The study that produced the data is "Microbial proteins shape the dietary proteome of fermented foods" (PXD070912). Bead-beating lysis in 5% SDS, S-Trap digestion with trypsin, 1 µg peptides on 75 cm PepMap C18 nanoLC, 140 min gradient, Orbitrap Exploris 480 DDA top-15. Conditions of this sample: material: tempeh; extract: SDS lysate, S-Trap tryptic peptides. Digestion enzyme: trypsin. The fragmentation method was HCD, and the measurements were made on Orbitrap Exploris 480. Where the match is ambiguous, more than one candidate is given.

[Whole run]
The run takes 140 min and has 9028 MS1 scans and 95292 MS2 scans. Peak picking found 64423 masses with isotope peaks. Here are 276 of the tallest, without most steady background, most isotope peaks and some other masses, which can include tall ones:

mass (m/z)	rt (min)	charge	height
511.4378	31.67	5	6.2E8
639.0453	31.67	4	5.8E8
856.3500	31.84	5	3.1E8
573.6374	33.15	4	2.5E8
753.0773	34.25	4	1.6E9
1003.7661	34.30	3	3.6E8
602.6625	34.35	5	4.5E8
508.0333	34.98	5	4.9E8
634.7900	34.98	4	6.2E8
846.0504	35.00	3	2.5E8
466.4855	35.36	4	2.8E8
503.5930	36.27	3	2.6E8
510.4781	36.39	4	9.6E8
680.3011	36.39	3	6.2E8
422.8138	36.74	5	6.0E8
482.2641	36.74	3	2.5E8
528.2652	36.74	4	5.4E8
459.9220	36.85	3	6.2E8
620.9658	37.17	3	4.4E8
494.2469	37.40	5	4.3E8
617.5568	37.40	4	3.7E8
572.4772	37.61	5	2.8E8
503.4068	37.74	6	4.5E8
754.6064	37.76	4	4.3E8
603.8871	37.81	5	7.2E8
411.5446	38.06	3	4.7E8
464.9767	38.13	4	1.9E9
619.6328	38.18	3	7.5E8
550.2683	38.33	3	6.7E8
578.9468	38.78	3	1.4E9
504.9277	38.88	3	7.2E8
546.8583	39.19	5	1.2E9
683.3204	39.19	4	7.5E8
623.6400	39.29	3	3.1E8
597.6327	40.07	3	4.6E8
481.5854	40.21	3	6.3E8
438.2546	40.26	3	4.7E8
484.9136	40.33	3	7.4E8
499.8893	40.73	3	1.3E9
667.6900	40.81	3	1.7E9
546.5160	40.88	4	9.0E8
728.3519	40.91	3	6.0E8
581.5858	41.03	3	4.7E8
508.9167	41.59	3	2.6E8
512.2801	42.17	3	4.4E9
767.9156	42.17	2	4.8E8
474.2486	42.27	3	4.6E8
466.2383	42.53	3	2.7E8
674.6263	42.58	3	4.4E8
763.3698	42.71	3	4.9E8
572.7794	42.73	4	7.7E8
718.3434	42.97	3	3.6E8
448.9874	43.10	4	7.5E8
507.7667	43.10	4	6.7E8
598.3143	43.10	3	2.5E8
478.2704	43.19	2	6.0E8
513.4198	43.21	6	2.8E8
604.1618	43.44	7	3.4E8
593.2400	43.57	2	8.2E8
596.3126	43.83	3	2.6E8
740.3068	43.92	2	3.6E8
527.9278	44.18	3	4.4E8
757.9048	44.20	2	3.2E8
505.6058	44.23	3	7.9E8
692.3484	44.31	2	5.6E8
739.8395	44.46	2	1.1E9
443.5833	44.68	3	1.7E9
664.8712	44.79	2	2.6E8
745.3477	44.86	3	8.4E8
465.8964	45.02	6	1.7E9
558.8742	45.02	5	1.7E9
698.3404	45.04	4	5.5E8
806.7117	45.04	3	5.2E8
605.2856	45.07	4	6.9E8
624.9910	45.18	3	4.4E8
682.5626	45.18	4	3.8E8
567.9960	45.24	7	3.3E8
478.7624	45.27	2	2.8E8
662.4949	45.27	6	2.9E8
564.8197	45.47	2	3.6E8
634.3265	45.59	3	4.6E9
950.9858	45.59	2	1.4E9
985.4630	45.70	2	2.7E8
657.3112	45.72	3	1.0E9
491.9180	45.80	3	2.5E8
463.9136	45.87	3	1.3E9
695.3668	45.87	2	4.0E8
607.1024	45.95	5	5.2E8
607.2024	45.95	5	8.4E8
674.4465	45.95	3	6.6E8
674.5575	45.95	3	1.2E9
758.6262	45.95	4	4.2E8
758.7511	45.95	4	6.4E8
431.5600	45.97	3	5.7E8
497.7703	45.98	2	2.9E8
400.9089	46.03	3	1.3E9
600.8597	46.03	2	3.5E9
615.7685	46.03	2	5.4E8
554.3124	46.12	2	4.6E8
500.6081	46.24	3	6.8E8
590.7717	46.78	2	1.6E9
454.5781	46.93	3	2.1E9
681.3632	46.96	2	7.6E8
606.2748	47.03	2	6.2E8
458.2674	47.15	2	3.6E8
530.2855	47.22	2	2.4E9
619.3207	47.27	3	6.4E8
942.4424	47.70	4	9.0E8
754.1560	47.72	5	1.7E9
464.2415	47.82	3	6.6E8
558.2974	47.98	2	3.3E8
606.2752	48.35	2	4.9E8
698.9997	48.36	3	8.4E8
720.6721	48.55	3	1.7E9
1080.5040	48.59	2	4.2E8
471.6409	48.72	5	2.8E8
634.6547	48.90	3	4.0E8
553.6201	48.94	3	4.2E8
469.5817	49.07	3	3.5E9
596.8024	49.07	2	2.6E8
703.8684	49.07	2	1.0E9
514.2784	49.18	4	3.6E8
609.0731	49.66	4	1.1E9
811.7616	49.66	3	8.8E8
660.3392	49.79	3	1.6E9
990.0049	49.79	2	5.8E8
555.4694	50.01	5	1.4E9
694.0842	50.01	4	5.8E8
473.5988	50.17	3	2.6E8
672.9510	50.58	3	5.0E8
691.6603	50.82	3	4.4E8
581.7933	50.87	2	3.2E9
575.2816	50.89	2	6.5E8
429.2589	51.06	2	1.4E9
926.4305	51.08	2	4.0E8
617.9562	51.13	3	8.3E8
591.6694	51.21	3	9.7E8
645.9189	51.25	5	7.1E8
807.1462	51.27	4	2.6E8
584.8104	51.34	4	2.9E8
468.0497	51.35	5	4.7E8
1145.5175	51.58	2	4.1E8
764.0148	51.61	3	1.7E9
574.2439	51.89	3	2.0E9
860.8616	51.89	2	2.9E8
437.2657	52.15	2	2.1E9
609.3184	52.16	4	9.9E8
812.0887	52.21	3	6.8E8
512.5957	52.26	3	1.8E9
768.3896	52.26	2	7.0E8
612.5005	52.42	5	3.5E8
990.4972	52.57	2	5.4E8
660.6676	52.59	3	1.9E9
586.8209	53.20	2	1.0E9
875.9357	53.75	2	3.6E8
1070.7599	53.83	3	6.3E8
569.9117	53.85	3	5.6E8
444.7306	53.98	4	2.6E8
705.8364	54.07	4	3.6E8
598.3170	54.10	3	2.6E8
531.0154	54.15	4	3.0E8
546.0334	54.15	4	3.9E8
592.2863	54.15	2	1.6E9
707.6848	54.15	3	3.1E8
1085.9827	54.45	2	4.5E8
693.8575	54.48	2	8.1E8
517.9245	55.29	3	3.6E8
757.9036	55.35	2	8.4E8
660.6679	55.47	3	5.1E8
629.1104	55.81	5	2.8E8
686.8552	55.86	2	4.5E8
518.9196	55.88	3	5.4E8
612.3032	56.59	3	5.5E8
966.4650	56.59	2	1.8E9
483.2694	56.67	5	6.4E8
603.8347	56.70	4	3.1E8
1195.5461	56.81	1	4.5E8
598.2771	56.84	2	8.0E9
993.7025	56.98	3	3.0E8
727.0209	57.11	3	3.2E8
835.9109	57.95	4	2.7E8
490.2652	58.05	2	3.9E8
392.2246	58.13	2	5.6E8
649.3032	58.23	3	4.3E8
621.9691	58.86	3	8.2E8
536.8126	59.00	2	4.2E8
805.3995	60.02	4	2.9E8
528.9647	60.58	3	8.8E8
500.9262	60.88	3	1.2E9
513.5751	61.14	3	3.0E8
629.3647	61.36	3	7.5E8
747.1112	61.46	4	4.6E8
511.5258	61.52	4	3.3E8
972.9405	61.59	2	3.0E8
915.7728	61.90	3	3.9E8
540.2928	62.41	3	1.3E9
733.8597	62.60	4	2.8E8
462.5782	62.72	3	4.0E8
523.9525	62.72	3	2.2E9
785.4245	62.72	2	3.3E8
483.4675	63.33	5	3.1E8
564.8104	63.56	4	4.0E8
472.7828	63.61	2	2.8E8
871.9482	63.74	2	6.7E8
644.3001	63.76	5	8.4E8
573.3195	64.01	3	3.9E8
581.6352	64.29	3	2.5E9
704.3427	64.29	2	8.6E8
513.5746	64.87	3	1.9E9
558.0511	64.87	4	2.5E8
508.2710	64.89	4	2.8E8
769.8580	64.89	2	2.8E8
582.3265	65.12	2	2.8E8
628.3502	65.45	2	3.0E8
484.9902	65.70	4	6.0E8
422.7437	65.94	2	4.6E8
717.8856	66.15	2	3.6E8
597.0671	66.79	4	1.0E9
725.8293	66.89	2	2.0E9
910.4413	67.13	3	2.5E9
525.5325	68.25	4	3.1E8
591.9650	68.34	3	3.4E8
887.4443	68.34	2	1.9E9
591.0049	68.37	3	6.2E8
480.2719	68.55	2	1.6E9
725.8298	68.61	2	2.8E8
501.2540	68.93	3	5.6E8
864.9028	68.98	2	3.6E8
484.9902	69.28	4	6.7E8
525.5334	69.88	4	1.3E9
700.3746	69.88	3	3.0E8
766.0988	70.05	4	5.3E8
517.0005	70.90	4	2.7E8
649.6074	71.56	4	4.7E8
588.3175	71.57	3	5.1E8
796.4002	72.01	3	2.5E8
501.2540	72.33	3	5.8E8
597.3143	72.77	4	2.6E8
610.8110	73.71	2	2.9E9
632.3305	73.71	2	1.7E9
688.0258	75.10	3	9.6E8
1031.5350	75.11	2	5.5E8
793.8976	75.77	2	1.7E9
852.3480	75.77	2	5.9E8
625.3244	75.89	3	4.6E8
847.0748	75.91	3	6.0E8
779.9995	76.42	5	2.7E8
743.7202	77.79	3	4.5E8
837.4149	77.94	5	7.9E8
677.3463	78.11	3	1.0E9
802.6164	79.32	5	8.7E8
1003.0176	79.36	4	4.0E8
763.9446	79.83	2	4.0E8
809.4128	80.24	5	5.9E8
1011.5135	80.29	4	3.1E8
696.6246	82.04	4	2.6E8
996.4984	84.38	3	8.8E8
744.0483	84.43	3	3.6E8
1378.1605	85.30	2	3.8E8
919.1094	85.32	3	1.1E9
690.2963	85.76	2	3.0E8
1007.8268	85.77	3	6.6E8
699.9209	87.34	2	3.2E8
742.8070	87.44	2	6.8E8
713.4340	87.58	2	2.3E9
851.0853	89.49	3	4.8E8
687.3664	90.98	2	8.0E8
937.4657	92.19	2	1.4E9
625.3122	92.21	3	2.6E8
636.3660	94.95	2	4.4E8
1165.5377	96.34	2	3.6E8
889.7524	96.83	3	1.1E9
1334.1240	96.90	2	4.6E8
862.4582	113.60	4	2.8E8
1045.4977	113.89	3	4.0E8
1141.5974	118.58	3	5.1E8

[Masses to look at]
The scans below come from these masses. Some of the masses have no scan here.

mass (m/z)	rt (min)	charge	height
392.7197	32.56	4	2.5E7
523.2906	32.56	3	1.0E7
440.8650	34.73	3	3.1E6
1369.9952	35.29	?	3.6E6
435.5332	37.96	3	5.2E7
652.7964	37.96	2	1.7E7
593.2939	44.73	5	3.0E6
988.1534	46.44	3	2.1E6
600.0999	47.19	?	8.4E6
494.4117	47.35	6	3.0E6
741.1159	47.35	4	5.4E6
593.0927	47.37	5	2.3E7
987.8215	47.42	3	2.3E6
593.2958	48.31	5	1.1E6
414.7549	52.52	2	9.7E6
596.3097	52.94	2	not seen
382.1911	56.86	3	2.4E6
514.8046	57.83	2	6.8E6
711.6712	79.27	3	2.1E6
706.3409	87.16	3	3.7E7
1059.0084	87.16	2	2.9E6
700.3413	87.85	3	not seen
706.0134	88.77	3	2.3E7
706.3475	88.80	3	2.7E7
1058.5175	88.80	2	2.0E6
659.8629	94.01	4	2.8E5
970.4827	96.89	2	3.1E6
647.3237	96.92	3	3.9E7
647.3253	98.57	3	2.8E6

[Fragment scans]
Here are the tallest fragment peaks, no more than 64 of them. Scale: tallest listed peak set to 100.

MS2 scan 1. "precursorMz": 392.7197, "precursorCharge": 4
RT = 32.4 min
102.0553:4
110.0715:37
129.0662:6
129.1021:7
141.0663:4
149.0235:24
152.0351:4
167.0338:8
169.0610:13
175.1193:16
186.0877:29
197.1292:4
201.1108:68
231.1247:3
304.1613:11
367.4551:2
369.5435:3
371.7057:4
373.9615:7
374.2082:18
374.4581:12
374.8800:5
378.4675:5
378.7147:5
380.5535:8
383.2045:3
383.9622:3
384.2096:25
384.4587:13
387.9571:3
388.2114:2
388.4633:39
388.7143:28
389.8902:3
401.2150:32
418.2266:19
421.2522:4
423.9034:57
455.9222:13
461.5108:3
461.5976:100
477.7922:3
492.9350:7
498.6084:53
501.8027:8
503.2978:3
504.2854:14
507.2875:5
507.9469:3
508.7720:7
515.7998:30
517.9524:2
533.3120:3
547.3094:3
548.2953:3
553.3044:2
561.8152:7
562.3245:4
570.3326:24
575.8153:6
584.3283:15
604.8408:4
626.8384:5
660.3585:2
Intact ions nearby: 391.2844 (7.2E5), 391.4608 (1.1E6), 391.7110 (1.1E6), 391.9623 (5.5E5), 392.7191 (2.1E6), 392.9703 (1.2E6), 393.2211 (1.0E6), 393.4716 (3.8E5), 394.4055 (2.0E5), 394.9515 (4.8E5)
First choice: GQIPRPRPQHPER (firm, 99%)
Assignments:
175.12: y1+
304.16: y2+
401.22: y3+
201.11: y3++
508.77: y8++
423.90: y10+++
461.60: y11+++
504.29: y12+++
378.47: y12++++
186.09: b2+
515.80: b9++
584.33: b10++
389.89: b10+++
383.20: y3-H2O+
626.84: y10-NH3++
169.06: b2-NH3+
507.29: b9-NH3++
575.82: b10-NH3++
388.46: precursor-NH3++++
102.06: imm E
110.07: imm H
378.71: y12++++ M+1
388.71: precursor-NH3++++ M+1

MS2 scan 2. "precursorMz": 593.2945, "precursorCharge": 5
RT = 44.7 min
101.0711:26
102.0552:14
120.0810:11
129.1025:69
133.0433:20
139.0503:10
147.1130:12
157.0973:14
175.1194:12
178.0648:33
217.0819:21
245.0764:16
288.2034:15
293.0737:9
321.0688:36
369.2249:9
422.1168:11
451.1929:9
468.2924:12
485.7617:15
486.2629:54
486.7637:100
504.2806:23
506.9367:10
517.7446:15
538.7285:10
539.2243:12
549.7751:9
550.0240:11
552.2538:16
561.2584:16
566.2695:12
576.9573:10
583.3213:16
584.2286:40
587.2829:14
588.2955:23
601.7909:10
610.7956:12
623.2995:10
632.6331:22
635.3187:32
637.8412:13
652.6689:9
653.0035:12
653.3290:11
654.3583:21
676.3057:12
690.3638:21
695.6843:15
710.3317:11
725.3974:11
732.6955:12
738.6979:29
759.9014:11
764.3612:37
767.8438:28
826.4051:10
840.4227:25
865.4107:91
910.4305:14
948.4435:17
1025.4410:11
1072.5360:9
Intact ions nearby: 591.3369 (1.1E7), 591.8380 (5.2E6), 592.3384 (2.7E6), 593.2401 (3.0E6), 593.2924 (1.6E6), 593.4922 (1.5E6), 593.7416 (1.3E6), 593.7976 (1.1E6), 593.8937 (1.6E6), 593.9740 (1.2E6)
First choice: KDGHQPGWQSVPTHDPQVQDAAN(+0.98)HAIK (good, 90%)
Assignments:
147.11: y1+
468.29: y4+
583.32: y5+
654.36: y6+
725.40: y7+
840.42: y8+
566.27: b5+
517.74: b9++
561.26: b10++
610.80: b11++
948.44: b17++
632.63: b17+++
129.10: y1-H2O+
764.36: y14-NH3++
552.25: b10-H2O++
601.79: b11-H2O++
101.07: imm Q

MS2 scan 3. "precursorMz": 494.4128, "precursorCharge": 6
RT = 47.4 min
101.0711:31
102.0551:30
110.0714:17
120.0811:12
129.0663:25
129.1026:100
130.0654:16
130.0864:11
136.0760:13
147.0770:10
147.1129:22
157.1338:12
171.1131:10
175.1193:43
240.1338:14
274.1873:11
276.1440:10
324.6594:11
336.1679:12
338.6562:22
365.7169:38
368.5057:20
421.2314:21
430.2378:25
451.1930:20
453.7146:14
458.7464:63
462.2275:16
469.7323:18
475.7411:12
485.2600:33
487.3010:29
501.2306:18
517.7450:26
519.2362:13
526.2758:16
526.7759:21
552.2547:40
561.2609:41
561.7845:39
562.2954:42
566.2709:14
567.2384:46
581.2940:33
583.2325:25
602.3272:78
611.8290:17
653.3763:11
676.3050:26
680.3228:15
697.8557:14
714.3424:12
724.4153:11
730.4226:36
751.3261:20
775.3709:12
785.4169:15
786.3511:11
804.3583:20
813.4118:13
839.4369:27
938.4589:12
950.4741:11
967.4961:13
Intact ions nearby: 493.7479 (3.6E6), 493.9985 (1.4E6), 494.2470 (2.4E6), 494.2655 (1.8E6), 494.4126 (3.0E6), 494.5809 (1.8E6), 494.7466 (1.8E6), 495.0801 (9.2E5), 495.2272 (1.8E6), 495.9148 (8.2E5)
Against scan 2, the neutral mass is about 1.00 Da lighter. The peaks in common include that scan's b5+, b9++, b10++ and y1+. Moved by the same mass: that scan's y8+ to 839.44.
First choice: KDGHQPGWQSVPTHDPQVQDAANHAIK (good, 90%)
Assignments:
147.11: y1+
653.38: y6+
724.42: y7+
839.44: y8+
967.50: y9+
581.29: y16+++
566.27: b5+
453.71: b8++
517.75: b9++
561.26: b10++
129.10: y1-H2O+
130.09: y1-NH3+
950.47: y9-NH3+
475.74: y9-NH3++
552.25: b10-H2O++
336.17: int(PTH)
451.19: int(PTHD)
676.31: int(PTHDPQ)
101.07: imm Q
110.07: imm H

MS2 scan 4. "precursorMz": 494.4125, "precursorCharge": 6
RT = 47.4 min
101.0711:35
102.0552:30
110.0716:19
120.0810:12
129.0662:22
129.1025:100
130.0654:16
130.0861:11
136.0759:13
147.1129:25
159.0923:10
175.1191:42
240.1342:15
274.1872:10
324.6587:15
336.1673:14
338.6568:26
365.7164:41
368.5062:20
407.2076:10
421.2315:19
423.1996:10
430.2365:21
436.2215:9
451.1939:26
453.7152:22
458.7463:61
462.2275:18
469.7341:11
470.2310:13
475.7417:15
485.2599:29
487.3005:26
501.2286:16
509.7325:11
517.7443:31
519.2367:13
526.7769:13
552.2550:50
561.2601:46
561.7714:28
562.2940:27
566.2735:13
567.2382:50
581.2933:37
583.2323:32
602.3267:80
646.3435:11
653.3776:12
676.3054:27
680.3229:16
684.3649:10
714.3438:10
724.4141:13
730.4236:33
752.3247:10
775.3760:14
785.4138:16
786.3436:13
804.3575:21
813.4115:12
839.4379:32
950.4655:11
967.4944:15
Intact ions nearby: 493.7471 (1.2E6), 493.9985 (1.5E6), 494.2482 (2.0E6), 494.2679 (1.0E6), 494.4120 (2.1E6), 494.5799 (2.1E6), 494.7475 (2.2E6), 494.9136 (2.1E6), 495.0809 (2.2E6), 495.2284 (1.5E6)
The same precursor as scan 3 and at about the same time. Recurring here: scan 3's b9++, b10++, y1+, y6+, y7+, y8+, y9+ and y16+++.
First choice: KDGHQPGWQSVPTHDPQVQDAANHAIK (good, 90%)
Assignments:
147.11: y1+
653.38: y6+
724.41: y7+
839.44: y8+
967.49: y9+
646.34: y12++
581.29: y16+++
566.27: b5+
453.72: b8++
517.74: b9++
561.26: b10++
129.10: y1-H2O+
130.09: y1-NH3+
950.47: y9-NH3+
475.74: y9-NH3++
552.26: b10-H2O++
336.17: int(PTH)
451.19: int(PTHD)
676.31: int(PTHDPQ)
101.07: imm Q
110.07: imm H
159.09: imm W

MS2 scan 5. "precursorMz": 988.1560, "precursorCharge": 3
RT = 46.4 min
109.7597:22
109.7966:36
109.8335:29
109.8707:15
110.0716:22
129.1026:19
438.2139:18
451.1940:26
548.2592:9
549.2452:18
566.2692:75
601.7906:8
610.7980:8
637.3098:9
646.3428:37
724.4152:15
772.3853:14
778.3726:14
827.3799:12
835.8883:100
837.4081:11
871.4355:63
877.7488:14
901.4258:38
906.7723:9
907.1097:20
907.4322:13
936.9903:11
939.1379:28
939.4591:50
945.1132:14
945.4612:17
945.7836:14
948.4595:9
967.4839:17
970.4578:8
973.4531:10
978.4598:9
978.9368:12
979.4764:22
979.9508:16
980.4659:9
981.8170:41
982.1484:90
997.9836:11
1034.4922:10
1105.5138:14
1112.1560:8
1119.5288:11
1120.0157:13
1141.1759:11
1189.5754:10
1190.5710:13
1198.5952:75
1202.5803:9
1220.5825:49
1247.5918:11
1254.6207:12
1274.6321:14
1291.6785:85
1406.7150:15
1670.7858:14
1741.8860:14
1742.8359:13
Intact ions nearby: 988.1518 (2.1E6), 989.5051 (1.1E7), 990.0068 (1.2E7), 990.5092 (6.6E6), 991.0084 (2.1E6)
First choice: KDGHQPGWQSVPTHDPQVQDAANHAIK via the M+1 peak (good, 90%)
Assignments:
724.42: y7+
967.48: y9+
1291.68: y12+
646.34: y12++
1406.72: y13+
772.39: y14++
1741.89: y16+
871.44: y16++
1198.60: y22++
438.21: b4+
566.27: b5+
1034.49: b9+
1220.58: b11+
610.80: b11++
778.37: b14++
1670.79: b15+
835.89: b15++
948.46: b17++
997.98: b18++
1119.53: b20++
1190.57: b22++
1247.59: b23++
129.10: y1-H2O+
1274.63: y12-NH3+
1189.58: y22-H2O++
548.26: b5-H2O+
549.25: b5-NH3+
1202.58: b11-H2O+
601.79: b11-H2O++
827.38: b15-NH3++
939.46: b17-H2O++
981.82: precursor-H2O+++
982.15: precursor-NH3+++
451.19: int(PTHD)
110.07: imm H

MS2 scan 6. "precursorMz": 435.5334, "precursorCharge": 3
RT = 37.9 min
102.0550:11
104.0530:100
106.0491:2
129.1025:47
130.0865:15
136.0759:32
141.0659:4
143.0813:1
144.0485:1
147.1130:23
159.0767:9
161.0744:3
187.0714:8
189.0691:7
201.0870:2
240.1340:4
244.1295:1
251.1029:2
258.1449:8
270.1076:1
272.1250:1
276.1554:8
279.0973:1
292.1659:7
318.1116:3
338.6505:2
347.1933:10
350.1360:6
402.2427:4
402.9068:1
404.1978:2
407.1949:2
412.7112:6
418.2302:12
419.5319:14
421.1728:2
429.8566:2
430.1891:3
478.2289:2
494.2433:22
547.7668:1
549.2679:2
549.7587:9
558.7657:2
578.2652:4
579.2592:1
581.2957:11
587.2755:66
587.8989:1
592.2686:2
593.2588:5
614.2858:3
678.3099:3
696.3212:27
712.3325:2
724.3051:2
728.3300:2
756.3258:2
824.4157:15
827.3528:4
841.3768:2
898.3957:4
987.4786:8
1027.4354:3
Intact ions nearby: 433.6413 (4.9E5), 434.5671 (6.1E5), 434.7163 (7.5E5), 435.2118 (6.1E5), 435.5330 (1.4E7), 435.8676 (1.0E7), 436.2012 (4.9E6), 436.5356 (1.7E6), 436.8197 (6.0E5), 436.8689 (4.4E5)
First choice: MGEYKDYAAEK (firm, 99%)
Assignments:
147.11: y1+
276.16: y2+
347.19: y3+
418.23: y4+
581.30: y5+
696.32: y6+
824.42: y7+
412.71: y7++
987.48: y8+
494.24: y8++
558.77: y9++
587.28: y10++
189.07: b2+
318.11: b3+
724.31: b6+
129.10: y1-H2O+
130.09: y1-NH3+
258.14: y2-H2O+
678.31: y6-H2O+
404.20: y7-NH3++
549.76: y9-H2O++
578.27: y10-H2O++
161.07: a2+
429.86: precursor-NH3+++
143.08: int(AA)
159.08: int(GE-CO)
187.07: int(GE)
201.09: int(AE)
244.13: int(KD)
251.10: int(DY-CO)
272.13: int(AAE)
279.10: int(DY)
292.17: int(YK)
350.14: int(GEY)
407.19: int(YKD)
421.17: int(DYAA)
478.23: int(GEYK)
102.06: imm E
104.05: imm M
136.08: imm Y
430.19: precursor-NH3+++ M+1

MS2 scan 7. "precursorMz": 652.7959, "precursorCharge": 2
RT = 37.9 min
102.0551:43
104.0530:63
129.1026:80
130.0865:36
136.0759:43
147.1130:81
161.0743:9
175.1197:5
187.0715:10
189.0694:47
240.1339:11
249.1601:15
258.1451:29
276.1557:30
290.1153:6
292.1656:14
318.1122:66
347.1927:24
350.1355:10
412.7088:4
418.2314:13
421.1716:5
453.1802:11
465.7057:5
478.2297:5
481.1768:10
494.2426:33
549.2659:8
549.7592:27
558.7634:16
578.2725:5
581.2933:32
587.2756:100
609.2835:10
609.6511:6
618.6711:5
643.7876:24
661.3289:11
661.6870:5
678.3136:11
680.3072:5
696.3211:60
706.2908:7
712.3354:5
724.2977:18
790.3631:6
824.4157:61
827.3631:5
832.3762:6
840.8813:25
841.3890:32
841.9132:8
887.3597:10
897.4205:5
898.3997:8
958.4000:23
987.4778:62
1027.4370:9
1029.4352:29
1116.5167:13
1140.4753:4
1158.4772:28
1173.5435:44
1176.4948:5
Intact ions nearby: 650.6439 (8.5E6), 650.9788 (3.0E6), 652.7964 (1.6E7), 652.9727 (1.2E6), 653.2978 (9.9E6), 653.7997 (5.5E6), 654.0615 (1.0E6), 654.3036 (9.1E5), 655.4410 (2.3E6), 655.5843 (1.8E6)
Same neutral mass as scan 6, at another charge and at about the same time. Recurring here: that scan's y5+, y6+, y7+, y7++, y8+, y8++, y9++ and y10++.
First choice: MGEYKDYAAEK (firm, 99%)
Assignments:
147.11: y1+
276.16: y2+
347.19: y3+
418.23: y4+
581.29: y5+
696.32: y6+
824.42: y7+
412.71: y7++
987.48: y8+
494.24: y8++
1116.52: y9+
558.76: y9++
1173.54: y10+
587.28: y10++
189.07: b2+
318.11: b3+
481.18: b4+
724.30: b6+
887.36: b7+
958.40: b8+
1029.44: b9+
1158.48: b10+
129.10: y1-H2O+
130.09: y1-NH3+
258.15: y2-H2O+
678.31: y6-H2O+
549.76: y9-H2O++
578.27: y10-H2O++
706.29: b6-H2O+
1140.48: b10-H2O+
161.07: a2+
290.12: a3+
453.18: a4+
643.79: precursor-H2O++
187.07: int(GE)
292.17: int(YK)
350.14: int(GEY)
421.17: int(DYAA)
478.23: int(GEYK)
102.06: imm E
104.05: imm M
136.08: imm Y

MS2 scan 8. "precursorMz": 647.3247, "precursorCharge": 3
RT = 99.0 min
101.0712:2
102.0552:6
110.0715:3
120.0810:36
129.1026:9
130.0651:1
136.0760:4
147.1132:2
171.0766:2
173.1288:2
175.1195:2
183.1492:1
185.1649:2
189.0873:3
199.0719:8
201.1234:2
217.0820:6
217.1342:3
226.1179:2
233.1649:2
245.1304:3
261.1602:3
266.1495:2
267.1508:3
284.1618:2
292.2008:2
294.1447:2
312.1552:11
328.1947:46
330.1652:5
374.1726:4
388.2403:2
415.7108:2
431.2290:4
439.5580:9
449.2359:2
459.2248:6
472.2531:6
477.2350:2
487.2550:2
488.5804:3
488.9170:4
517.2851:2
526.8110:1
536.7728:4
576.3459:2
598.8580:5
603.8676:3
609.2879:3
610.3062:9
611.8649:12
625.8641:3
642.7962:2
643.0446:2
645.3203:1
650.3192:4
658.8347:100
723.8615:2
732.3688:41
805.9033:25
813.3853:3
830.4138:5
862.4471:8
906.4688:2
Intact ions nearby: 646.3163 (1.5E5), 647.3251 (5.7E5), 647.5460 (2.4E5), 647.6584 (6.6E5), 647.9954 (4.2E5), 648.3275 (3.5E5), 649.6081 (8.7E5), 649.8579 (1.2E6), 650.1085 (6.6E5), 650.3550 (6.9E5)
First choice: ESLFFPFELPSEERGR (firm, 99%)
Assignments:
175.12: y1+
388.24: y3+
517.29: y4+
830.41: y7+
415.71: y7++
472.25: y8++
536.77: y9++
610.31: y10++
658.83: y11++
732.37: y12++
805.90: y13++
862.45: y14++
217.08: b2+
330.17: b3+
477.24: b4+
813.39: y7-NH3+
650.32: y11-NH3++
723.86: y12-NH3++
199.07: b2-H2O+
312.16: b3-H2O+
459.22: b4-H2O+
102.06: a1+
189.09: a2+
173.13: int(SL-CO)
201.12: int(SL)
217.13: int(FP-CO)
233.16: int(LF-CO)
245.13: int(FP)
261.16: int(LF)
374.17: int(PFE)
487.26: int(PFEL)
120.08: imm F

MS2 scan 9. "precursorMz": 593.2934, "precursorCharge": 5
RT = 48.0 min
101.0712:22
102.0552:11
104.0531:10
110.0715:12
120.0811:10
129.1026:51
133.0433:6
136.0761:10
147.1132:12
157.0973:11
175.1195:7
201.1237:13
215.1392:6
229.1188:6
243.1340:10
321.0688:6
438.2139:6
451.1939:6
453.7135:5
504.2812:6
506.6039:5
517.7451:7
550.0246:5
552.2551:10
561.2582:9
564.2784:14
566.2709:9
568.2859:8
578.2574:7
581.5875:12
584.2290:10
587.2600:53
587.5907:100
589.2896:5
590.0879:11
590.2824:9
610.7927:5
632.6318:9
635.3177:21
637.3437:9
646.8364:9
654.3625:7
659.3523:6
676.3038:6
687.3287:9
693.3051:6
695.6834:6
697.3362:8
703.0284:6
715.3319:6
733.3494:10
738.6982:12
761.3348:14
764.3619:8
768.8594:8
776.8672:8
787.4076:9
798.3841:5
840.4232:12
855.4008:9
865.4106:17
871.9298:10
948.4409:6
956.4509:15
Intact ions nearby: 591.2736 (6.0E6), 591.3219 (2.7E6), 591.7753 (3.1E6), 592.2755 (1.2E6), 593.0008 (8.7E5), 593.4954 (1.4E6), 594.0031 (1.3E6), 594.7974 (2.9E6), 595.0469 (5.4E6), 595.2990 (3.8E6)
Same precursor as scan 2, but 3 min later. Recurring here: that scan's b9++, b10++, b11++, b17++, b17+++, y1+, y6+ and y8+.
First choice: KDGHQPGWQSVPTHDPQVQDAAN(+0.98)HAIK (fair, 80%)
Assignments:
147.11: y1+
654.36: y6+
840.42: y8+
646.84: y12++
871.93: y16++
438.21: b4+
566.27: b5+
453.71: b8++
517.75: b9++
561.26: b10++
610.79: b11++
948.44: b17++
632.63: b17+++
129.10: y1-H2O+
764.36: y14-NH3++
552.26: b10-H2O++
451.19: int(PTHD)
676.30: int(PTHDPQ)
101.07: imm Q
110.07: imm H

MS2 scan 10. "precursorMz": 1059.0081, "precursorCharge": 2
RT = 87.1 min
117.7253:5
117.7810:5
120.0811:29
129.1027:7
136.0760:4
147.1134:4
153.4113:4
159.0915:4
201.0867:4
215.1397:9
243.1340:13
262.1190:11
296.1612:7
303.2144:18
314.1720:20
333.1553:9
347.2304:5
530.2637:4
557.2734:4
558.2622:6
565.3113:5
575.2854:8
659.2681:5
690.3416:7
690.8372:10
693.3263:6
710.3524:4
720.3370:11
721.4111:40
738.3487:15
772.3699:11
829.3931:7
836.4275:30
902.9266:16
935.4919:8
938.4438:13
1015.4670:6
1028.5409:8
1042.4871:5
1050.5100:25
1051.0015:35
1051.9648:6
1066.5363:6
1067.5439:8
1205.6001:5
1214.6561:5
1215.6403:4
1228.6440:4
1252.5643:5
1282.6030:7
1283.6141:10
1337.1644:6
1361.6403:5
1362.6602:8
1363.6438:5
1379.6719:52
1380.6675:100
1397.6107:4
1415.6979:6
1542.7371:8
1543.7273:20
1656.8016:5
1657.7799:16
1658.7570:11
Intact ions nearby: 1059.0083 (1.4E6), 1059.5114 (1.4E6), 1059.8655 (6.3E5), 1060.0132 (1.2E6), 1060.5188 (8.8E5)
First choice: ELAFNYPSEMVN(+0.98)GVFDRK (firm, 99%)
Assignments:
147.11: y1+
303.21: y2+
565.31: y4+
721.41: y6+
836.43: y7+
935.49: y8+
1066.54: y9+
1282.60: y11+
1379.67: y12+
690.34: y12++
1542.74: y13+
1656.80: y14+
243.13: b2+
314.17: b3+
575.29: b5+
738.35: b6+
129.10: y1-H2O+
1361.64: y12-H2O+
1362.66: y12-NH3+
296.16: b3-H2O+
557.27: b5-H2O+
558.26: b5-NH3+
720.34: b6-H2O+
215.14: a2+
710.35: a6+
1050.51: precursor-NH3++
262.12: int(FN)
333.16: int(AFN)
659.27: int(PSEMVN(+0.98))
120.08: imm F
136.08: imm Y
690.84: y12++ M+1
1283.61: y11+ M+1

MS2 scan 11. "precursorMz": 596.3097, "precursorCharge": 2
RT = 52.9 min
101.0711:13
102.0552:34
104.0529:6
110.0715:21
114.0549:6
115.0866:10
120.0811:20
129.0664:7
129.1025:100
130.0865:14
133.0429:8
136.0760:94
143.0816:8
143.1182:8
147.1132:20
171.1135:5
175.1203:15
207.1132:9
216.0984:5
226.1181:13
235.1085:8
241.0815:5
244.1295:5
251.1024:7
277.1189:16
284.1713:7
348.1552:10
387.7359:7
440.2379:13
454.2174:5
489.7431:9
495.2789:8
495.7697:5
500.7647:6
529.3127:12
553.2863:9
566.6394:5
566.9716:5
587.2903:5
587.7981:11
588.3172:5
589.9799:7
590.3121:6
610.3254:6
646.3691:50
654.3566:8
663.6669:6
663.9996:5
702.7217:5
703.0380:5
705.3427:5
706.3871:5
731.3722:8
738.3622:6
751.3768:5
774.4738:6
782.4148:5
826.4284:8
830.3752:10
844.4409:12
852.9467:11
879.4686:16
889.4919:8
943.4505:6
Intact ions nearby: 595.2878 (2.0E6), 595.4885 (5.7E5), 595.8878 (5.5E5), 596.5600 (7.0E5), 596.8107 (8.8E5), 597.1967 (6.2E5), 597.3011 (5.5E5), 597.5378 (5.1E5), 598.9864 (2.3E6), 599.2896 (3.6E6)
First choice: not identified

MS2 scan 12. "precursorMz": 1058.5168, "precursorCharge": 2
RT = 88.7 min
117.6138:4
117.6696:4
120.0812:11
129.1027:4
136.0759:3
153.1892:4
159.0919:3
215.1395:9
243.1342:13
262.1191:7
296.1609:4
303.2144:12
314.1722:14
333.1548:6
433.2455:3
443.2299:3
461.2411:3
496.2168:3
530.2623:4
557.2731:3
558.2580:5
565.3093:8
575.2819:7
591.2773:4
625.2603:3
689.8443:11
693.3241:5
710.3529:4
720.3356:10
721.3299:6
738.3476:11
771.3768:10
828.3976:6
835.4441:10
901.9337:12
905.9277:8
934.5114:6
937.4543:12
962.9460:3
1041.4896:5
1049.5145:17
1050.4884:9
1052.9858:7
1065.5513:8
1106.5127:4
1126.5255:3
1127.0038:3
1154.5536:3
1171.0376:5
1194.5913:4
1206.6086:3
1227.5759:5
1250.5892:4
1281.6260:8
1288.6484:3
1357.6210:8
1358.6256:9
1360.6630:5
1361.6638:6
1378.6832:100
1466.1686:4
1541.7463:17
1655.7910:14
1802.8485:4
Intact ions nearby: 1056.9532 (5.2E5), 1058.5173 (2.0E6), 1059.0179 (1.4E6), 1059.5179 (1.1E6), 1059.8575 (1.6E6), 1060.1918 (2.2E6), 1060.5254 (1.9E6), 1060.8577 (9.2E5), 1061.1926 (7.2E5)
Relative to scan 10, the neutral mass is about 0.98 Da lighter. The peaks in common include that scan's b2+, b3+, b5+, b6+, y2+ and y4+. Shifted by that mass: scan 10's y7+ to 835.44, y8+ to 934.51, y9+ to 1065.55, y11+ to 1281.63, y12+ to 1378.68.
First choice: ELAFNYPSEMVNGVFDRK (firm, 99%)
Assignments:
303.21: y2+
565.31: y4+
835.44: y7+
934.51: y8+
1065.55: y9+
1194.59: y10+
1281.63: y11+
1378.68: y12+
689.84: y12++
1541.75: y13+
771.38: y13++
1655.79: y14+
828.40: y14++
1802.85: y15+
901.93: y15++
937.45: y16++
243.13: b2+
314.17: b3+
461.24: b4+
575.28: b5+
738.35: b6+
129.10: y1-H2O+
1360.66: y12-H2O+
1361.66: y12-NH3+
296.16: b3-H2O+
443.23: b4-H2O+
557.27: b5-H2O+
558.26: b5-NH3+
720.34: b6-H2O+
215.14: a2+
433.25: a4+
710.35: a6+
1049.51: precursor-H2O++
262.12: int(FN)
333.15: int(AFN)
496.22: int(AFNY)
120.08: imm F
136.08: imm Y

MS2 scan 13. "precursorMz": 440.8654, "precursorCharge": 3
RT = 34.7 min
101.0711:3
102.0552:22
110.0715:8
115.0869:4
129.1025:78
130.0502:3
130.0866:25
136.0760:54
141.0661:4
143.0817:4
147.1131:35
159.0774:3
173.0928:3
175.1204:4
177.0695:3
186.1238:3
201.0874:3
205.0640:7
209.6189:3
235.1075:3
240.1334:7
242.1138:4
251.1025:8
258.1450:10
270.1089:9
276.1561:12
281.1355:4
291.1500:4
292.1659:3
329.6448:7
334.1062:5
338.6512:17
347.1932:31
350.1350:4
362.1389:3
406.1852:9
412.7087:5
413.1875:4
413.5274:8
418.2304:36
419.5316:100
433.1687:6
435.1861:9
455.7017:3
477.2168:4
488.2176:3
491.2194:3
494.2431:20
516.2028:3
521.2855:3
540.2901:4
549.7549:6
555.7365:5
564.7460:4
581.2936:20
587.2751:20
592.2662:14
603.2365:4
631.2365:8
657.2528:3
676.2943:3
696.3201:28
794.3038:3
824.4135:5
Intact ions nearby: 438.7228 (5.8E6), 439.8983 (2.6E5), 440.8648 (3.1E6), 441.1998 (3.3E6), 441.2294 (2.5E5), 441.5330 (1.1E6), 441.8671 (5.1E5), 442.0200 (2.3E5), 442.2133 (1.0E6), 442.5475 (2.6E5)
Relative to scan 6, this peptide measures about 16.00 Da heavier. Shared peaks include scan 6's y3+, y4+, y5+, y6+, y7+, y7++, y8++ and y10++. Shifted by that mass: scan 6's b2+ to 205.06, b3+ to 334.11.
First choice: M(+15.99)GEYKDYAAEK (firm, 99%)
Assignments:
147.11: y1+
276.16: y2+
347.19: y3+
418.23: y4+
209.62: y4++
581.29: y5+
291.15: y5++
696.32: y6+
824.41: y7+
412.71: y7++
494.24: y8++
587.28: y10++
205.06: b2+
334.11: b3+
129.10: y1-H2O+
130.09: y1-NH3+
258.15: y2-H2O+
549.75: y9-H2O++
141.07: b2-CH4SO+
270.11: b3-CH4SO+
433.17: b4-CH4SO+
676.29: b6-CH4SO+
362.14: b6-NH3++
177.07: a2+
419.53: precursor-CH4SO+++
435.19: precursor-NH3+++
115.09: int(AA-CO)
143.08: int(AA)
173.09: int(AE-CO)
201.09: int(AE)
235.11: int(YA)
292.17: int(YK)
350.14: int(GEY)
102.06: imm E
136.08: imm Y

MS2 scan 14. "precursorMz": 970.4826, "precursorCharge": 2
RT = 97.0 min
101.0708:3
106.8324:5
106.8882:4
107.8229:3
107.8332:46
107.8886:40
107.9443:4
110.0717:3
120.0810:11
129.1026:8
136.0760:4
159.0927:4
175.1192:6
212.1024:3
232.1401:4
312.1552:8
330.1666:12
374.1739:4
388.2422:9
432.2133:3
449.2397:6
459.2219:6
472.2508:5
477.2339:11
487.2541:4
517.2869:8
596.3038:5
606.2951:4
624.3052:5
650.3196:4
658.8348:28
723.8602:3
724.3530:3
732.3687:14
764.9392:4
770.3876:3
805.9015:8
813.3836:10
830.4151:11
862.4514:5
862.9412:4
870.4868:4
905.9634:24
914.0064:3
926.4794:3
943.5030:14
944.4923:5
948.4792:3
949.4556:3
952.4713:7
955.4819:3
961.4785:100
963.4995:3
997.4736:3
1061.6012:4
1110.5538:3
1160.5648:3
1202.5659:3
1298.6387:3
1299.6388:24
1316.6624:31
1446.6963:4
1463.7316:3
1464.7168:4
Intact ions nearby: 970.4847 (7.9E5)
The same neutral mass as scan 8, at another charge, but 2 min earlier. Shared peaks include scan 8's y3+, y4+, y7+, y8++, y11++, y12++, y13++ and y14++.
First choice: ESLFFPFELPSEERGR (firm, 99%)
Assignments:
175.12: y1+
232.14: y2+
388.24: y3+
517.29: y4+
830.42: y7+
943.50: y8+
472.25: y8++
1316.66: y11+
658.83: y11++
1463.73: y12+
732.37: y12++
805.90: y13++
862.45: y14++
905.96: y15++
330.17: b3+
477.23: b4+
624.31: b5+
997.47: b8+
1110.55: b9+
813.38: y7-NH3+
926.48: y8-NH3+
1298.64: y11-H2O+
1299.64: y11-NH3+
650.32: y11-NH3++
1446.70: y12-NH3+
723.86: y12-NH3++
312.16: b3-H2O+
459.22: b4-H2O+
606.30: b5-H2O+
449.24: a4+
961.48: precursor-H2O++
374.17: int(PFE)
487.25: int(PFEL)
120.08: imm F

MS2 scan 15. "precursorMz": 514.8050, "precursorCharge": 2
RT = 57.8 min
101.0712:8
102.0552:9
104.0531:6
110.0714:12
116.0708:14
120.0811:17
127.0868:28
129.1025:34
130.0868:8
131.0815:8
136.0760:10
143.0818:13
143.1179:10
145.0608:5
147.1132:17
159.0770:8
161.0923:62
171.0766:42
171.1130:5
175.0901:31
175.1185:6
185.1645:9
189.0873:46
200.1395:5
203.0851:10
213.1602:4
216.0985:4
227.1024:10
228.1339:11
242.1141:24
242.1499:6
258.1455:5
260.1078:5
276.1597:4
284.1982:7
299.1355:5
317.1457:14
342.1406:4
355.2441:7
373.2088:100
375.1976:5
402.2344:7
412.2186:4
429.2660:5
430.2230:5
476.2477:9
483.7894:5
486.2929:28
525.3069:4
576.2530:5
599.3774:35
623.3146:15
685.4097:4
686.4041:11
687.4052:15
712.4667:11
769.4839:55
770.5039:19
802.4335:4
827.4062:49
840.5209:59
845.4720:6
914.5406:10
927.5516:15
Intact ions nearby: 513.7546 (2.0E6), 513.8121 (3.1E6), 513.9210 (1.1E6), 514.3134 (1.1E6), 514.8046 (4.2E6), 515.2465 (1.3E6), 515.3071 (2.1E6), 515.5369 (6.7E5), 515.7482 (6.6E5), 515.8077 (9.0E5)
First choice: TSAGILLPEK (firm, 99%)
Assignments:
147.11: y1+
373.21: y3+
486.29: y4+
599.38: y5+
712.47: y6+
769.48: y7+
840.52: y8+
927.55: y9+
189.09: b2+
317.15: b4+
129.10: y1-H2O+
130.09: y1-NH3+
258.15: y2-H2O+
171.08: b2-H2O+
242.11: b3-H2O+
299.14: b4-H2O+
412.22: b5-H2O+
525.31: b6-H2O+
161.09: a2+
131.08: int(SA-CO)
143.12: int(GI-CO)
159.08: int(SA)
171.11: int(GI)
216.10: int(SAG)
227.10: int(PE)
242.15: int(AGI)
284.20: int(GIL)
102.06: imm E
Another precursor seems to contribute: AMGFFTGGNK [z=2] - b2+ 203.09, b3+ 260.11, y4+ 375.20, y5+ 476.25, y6+ 623.31, y8+ 827.41

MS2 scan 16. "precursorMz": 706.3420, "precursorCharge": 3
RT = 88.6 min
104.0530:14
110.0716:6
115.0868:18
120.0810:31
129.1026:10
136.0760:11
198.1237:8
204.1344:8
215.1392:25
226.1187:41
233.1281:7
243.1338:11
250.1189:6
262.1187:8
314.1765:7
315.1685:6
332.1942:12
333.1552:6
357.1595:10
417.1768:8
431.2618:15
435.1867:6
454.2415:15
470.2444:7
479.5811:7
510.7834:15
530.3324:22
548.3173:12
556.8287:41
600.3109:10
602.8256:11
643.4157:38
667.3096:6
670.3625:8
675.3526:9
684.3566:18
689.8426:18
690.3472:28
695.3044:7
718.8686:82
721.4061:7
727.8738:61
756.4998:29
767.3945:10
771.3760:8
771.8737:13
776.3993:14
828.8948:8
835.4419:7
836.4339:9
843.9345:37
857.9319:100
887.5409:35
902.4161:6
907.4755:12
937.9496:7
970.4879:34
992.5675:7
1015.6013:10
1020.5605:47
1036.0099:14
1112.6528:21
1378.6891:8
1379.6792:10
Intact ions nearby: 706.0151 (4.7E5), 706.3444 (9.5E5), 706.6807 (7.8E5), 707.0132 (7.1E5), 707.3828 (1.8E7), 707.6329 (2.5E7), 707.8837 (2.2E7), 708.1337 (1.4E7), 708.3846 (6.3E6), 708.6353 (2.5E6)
The same neutral mass as scan 10, in a different charge state. Recurring here: scan 10's b2+, b3+, y6+, y7+, y12+ and y12++.
First choice: ELAFNYPSEMVN(+0.98)GVFDRK (fair, 75%)
Assignments:
721.41: y6+
836.43: y7+
1379.68: y12+
690.35: y12++
771.87: y13++
828.89: y14++
937.95: y16++
243.13: b2+
314.18: b3+
129.10: y1-H2O+
215.14: a2+
104.05: imm M
120.08: imm F
136.08: imm Y

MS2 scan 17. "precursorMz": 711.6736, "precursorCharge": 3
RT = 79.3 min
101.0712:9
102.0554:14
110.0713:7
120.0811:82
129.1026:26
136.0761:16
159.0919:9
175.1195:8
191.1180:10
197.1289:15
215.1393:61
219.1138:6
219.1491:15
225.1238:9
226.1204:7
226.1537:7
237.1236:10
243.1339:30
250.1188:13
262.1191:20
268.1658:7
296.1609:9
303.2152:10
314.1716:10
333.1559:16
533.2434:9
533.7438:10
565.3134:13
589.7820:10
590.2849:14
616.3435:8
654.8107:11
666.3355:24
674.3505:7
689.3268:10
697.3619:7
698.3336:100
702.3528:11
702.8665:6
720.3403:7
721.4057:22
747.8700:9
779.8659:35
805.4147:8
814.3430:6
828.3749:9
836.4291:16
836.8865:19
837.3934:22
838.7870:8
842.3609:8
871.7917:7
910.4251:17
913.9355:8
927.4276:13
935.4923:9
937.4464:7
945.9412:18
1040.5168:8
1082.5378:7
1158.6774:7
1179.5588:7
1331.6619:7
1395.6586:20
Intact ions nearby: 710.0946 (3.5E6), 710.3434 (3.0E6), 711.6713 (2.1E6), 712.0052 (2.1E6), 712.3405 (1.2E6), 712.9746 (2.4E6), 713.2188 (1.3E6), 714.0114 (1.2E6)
Compared with scan 10, the neutral mass is about 16.00 Da heavier. Recurring here: that scan's b2+, b3+, y2+, y4+, y6+, y7+ and y8+. Shifted by that mass, divided by the ion's charge: that scan's y9+ to 1082.54, y12+ to 1395.66, y12++ to 698.33.
First choice: ELAFNYPSEM(+15.99)VN(+0.98)GVFDRK (firm, 98%)
Assignments:
303.22: y2+
565.31: y4+
721.41: y6+
836.43: y7+
935.49: y8+
1082.54: y9+
1395.66: y12+
698.33: y12++
779.87: y13++
836.89: y14++
910.43: y15++
945.94: y16++
243.13: b2+
314.17: b3+
129.10: y1-H2O+
1331.66: y12-CH4SO+
666.34: y12-CH4SO++
689.33: y12-H2O++
747.87: y13-CH4SO++
828.37: y14-NH3++
913.94: y16-CH4SO++
225.12: b2-H2O+
296.16: b3-H2O+
720.34: b6-H2O+
102.06: a1+
215.14: a2+
191.12: int(AF-CO)
219.11: int(AF)
262.12: int(FN)
333.16: int(AFN)
120.08: imm F
136.08: imm Y
837.39: y14++ M+1

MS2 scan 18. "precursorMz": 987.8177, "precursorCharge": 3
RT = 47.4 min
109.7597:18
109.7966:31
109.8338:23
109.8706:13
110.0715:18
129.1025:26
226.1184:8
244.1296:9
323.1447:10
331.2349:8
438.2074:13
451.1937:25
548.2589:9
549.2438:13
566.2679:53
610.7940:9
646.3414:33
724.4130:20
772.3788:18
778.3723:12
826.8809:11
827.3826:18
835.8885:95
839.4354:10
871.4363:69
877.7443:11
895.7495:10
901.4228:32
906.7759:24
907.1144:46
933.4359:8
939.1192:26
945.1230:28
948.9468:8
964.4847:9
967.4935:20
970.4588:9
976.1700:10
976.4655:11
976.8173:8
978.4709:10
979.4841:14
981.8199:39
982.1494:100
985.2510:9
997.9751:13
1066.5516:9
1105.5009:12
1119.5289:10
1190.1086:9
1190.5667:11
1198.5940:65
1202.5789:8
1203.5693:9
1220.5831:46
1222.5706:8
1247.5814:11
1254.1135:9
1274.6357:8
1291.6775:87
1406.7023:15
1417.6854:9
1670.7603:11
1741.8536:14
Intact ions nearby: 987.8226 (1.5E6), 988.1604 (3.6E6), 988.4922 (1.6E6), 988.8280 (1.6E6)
Same neutral mass as scan 4, in a different charge state and at about the same time. Recurring here: that scan's b5+, y7+, y8+, y9+ and y12++.
First choice: KDGHQPGWQSVPTHDPQVQDAANHAIK (firm, 99%)
Assignments:
331.23: y3+
724.41: y7+
839.44: y8+
967.49: y9+
1066.55: y10+
1291.68: y12+
646.34: y12++
1406.70: y13+
772.38: y14++
1741.85: y16+
871.44: y16++
964.48: y18++
1198.59: y22++
906.78: y25+++
945.12: y26+++
244.13: b2+
438.21: b4+
566.27: b5+
1220.58: b11+
610.79: b11++
778.37: b14++
1670.76: b15+
835.89: b15++
997.98: b18++
1119.53: b20++
1190.57: b22++
1247.58: b23++
129.10: y1-H2O+
1274.64: y12-NH3+
1254.11: y23-NH3++
226.12: b2-H2O+
548.26: b5-H2O+
549.24: b5-NH3+
1202.58: b11-H2O+
1203.57: b11-NH3+
826.88: b15-H2O++
827.38: b15-NH3++
981.82: precursor-H2O+++
982.15: precursor-NH3+++
323.14: int(GHQ)
451.19: int(PTHD)
110.07: imm H
907.11: y25+++ M+1

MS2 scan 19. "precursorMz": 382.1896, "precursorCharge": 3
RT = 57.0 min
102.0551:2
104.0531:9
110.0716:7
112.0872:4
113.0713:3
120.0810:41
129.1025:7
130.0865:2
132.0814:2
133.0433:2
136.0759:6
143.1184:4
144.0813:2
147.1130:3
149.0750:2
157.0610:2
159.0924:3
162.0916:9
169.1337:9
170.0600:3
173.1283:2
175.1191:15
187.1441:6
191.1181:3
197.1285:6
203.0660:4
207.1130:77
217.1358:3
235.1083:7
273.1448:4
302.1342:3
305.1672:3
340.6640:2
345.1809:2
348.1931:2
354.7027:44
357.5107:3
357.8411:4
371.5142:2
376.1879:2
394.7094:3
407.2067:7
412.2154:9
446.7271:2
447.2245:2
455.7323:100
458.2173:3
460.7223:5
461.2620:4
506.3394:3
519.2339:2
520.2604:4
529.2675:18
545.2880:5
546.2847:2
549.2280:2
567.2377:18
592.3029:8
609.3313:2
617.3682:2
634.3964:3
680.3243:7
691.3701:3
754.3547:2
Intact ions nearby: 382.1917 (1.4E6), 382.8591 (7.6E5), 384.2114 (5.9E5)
First choice: SFSDVMFRR (firm, 99%)
Assignments:
175.12: y1+
609.33: y4+
305.17: y4++
354.70: y5++
412.22: y6++
455.73: y7++
529.27: y8++
235.11: b2+
461.26: y3-NH3+
592.30: y4-NH3+
691.37: y5-NH3+
446.73: y7-H2O++
447.22: y7-NH3++
520.26: y8-H2O++
207.11: a2+
376.19: precursor-H2O+++
203.07: int(SD)
302.13: int(SDV)
104.05: imm M
112.09: imm R-NH3
120.08: imm F

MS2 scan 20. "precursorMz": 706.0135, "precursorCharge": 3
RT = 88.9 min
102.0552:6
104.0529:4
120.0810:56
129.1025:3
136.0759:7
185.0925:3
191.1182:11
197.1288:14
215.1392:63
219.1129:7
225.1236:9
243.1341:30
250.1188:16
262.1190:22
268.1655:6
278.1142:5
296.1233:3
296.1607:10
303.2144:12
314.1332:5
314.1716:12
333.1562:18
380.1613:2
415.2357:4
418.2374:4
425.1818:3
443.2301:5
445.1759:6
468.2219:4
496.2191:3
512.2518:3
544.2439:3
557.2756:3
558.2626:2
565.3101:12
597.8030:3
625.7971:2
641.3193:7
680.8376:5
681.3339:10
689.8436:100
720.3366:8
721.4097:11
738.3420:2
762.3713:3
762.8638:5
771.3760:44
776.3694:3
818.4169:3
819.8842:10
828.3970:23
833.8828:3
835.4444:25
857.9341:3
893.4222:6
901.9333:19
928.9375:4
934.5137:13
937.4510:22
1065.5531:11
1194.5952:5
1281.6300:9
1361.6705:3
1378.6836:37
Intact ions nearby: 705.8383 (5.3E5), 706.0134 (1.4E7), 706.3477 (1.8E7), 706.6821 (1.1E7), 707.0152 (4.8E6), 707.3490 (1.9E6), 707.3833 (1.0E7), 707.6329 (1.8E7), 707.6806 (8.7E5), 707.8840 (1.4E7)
Same neutral mass as scan 12, in a different charge state and at about the same time. Recurring here: scan 12's y10+, y11+, y12+, y12++, y13++, y14++, y15++ and y16++.
First choice: ELAFNYPSEMVNGVFDRK (firm, 99%)
Assignments:
303.21: y2+
418.24: y3+
565.31: y4+
835.44: y7+
934.51: y8+
1065.55: y9+
1194.60: y10+
597.80: y10++
1281.63: y11+
641.32: y11++
1378.68: y12+
689.84: y12++
771.38: y13++
828.40: y14++
901.93: y15++
937.45: y16++
243.13: b2+
314.17: b3+
738.34: b6+
129.10: y1-H2O+
818.42: y7-NH3+
680.84: y12-H2O++
681.33: y12-NH3++
762.37: y13-H2O++
762.86: y13-NH3++
819.88: y14-NH3++
893.42: y15-NH3++
928.94: y16-NH3++
225.12: b2-H2O+
296.16: b3-H2O+
443.23: b4-H2O+
557.28: b5-H2O+
558.26: b5-NH3+
720.34: b6-H2O+
102.06: a1+
215.14: a2+
185.09: int(PS)
191.12: int(AF-CO)
219.11: int(AF)
250.12: int(NY-CO)
262.12: int(FN)
278.11: int(NY)
296.12: int(PSE-H2O)
314.13: int(PSE)
333.16: int(AFN)
425.18: int(FNY)
445.18: int(PSEM)
496.22: int(AFNY)
544.24: int(PSEMV)
104.05: imm M
120.08: imm F
136.08: imm Y

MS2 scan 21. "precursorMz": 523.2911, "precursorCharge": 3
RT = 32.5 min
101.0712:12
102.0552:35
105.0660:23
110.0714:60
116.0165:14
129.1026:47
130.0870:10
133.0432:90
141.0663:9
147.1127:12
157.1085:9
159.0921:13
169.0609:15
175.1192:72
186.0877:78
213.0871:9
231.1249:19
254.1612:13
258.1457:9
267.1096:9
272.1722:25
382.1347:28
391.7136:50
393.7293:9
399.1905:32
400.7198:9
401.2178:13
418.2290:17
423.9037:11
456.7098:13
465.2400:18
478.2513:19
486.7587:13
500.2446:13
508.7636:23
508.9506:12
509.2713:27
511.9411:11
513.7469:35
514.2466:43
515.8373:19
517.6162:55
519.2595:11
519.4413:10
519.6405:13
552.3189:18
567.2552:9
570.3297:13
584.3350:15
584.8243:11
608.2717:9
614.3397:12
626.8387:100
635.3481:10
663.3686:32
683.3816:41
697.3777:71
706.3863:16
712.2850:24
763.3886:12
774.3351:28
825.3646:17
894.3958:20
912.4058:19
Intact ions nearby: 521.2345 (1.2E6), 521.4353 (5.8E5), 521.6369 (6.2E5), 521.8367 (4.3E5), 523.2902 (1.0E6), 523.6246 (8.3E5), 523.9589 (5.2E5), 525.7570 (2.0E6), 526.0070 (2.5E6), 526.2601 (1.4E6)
The same neutral mass as scan 1, at another charge and at about the same time. Shared peaks include that scan's b2+, b10++, y1+, y3+, y8++ and y10+++.
First choice: GQIPRPRPQHPER (firm, 98%)
Assignments:
175.12: y1+
401.22: y3+
763.39: y6+
508.76: y8++
635.35: y10++
423.90: y10+++
186.09: b2+
552.32: b5+
584.34: b10++
697.38: b12++
157.11: y1-H2O+
626.84: y10-NH3++
683.38: y11-NH3++
169.06: b2-NH3+
517.62: precursor-NH3+++
101.07: imm Q
102.06: imm E
110.07: imm H

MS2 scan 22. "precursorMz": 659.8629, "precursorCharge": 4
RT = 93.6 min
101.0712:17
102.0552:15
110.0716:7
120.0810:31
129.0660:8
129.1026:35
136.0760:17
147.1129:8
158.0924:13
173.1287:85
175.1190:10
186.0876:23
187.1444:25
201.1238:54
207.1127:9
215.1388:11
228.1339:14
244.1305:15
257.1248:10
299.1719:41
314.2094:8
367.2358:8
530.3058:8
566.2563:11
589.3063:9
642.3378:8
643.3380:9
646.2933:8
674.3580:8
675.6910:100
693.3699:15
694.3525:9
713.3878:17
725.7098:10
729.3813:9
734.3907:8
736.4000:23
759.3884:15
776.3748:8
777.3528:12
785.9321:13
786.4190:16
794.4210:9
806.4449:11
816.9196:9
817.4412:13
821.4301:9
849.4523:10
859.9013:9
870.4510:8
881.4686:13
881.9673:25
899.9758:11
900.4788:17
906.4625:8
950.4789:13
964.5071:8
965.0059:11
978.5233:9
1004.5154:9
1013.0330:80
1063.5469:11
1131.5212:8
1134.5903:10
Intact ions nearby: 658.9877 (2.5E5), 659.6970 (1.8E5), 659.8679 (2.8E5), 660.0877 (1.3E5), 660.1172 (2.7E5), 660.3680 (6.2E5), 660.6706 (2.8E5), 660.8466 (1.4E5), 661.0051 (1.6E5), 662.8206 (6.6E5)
First choice: SLLNALPEEVIQHTFNLKSQQAR (good, 90%)
Assignments:
175.12: y1+
589.31: y5+
729.38: y12++
785.93: y13++
899.98: y15++
964.51: y16++
643.34: y16+++
1013.03: y17++
675.69: y17+++
713.39: y18+++
201.12: b2+
314.21: b3+
821.43: b22+++
158.09: y1-NH3+
1004.52: y17-NH3++
950.48: b9-NH3+
173.13: a2+
186.09: int(NA)
228.13: int(LN)
257.12: int(QQ)
299.17: int(LNA)
101.07: imm Q
102.06: imm E
110.07: imm H
120.08: imm F
900.48: y15++ M+1
965.01: y16++ M+1

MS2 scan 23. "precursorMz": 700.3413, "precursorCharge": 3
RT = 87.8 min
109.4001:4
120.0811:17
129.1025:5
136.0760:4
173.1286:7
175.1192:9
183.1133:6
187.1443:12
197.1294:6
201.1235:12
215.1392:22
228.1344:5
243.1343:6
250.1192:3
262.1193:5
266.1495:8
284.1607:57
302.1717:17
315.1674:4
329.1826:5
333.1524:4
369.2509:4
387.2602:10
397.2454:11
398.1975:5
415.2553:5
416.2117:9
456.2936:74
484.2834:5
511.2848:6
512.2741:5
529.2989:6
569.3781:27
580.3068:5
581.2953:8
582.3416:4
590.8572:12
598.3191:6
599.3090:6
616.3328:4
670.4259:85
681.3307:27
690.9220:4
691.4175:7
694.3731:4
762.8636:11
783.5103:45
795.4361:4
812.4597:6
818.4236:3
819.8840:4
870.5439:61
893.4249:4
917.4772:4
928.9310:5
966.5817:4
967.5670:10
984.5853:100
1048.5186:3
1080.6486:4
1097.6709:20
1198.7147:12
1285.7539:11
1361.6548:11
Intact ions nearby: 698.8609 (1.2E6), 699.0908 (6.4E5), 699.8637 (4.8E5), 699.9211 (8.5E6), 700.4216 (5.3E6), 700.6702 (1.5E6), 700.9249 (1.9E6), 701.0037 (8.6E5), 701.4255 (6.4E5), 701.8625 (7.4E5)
First choice: ELAFNYPSEMVN(-17.03)GVFDRK (speculative, 35%)
Assignments:
818.42: y7+
917.48: y8+
1048.52: y9+
1361.65: y12+
681.33: y12++
762.86: y13++
819.88: y14++
893.42: y15++
928.93: y16++
243.13: b2+
129.10: y1-H2O+
215.14: a2+
120.08: imm F
136.08: imm Y

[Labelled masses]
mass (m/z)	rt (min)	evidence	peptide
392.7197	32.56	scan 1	GQIPRPRPQHPER
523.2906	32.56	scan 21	GQIPRPRPQHPER
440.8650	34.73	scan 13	M(+15.99)GEYKDYAAEK
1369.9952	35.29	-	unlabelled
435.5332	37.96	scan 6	MGEYKDYAAEK
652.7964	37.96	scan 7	MGEYKDYAAEK
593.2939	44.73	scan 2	KDGHQPGWQSVPTHDPQVQDAAN(+0.98)HAIK
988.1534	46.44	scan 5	KDGHQPGWQSVPTHDPQVQDAANHAIK via the M+1 peak
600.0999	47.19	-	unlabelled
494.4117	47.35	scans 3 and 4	KDGHQPGWQSVPTHDPQVQDAANHAIK
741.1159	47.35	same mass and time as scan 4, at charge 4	KDGHQPGWQSVPTHDPQVQDAANHAIK
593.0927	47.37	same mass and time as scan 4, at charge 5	KDGHQPGWQSVPTHDPQVQDAANHAIK
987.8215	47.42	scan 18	KDGHQPGWQSVPTHDPQVQDAANHAIK
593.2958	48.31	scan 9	KDGHQPGWQSVPTHDPQVQDAAN(+0.98)HAIK (uncertain)
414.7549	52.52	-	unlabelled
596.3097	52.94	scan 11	unlabelled
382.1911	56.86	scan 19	SFSDVMFRR
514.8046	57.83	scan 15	TSAGILLPEK
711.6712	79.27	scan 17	ELAFNYPSEM(+15.99)VN(+0.98)GVFDRK
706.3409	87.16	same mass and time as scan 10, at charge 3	ELAFNYPSEMVN(+0.98)GVFDRK
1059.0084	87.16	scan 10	ELAFNYPSEMVN(+0.98)GVFDRK
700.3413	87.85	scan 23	ELAFNYPSEMVN(-17.03)GVFDRK (only a guess)
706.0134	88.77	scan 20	ELAFNYPSEMVNGVFDRK
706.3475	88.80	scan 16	ELAFNYPSEMVN(+0.98)GVFDRK (uncertain)
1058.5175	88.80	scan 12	ELAFNYPSEMVNGVFDRK
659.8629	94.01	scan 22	SLLNALPEEVIQHTFNLKSQQAR
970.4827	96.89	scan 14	ESLFFPFELPSEERGR
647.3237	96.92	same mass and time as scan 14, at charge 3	ESLFFPFELPSEERGR
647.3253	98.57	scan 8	ESLFFPFELPSEERGR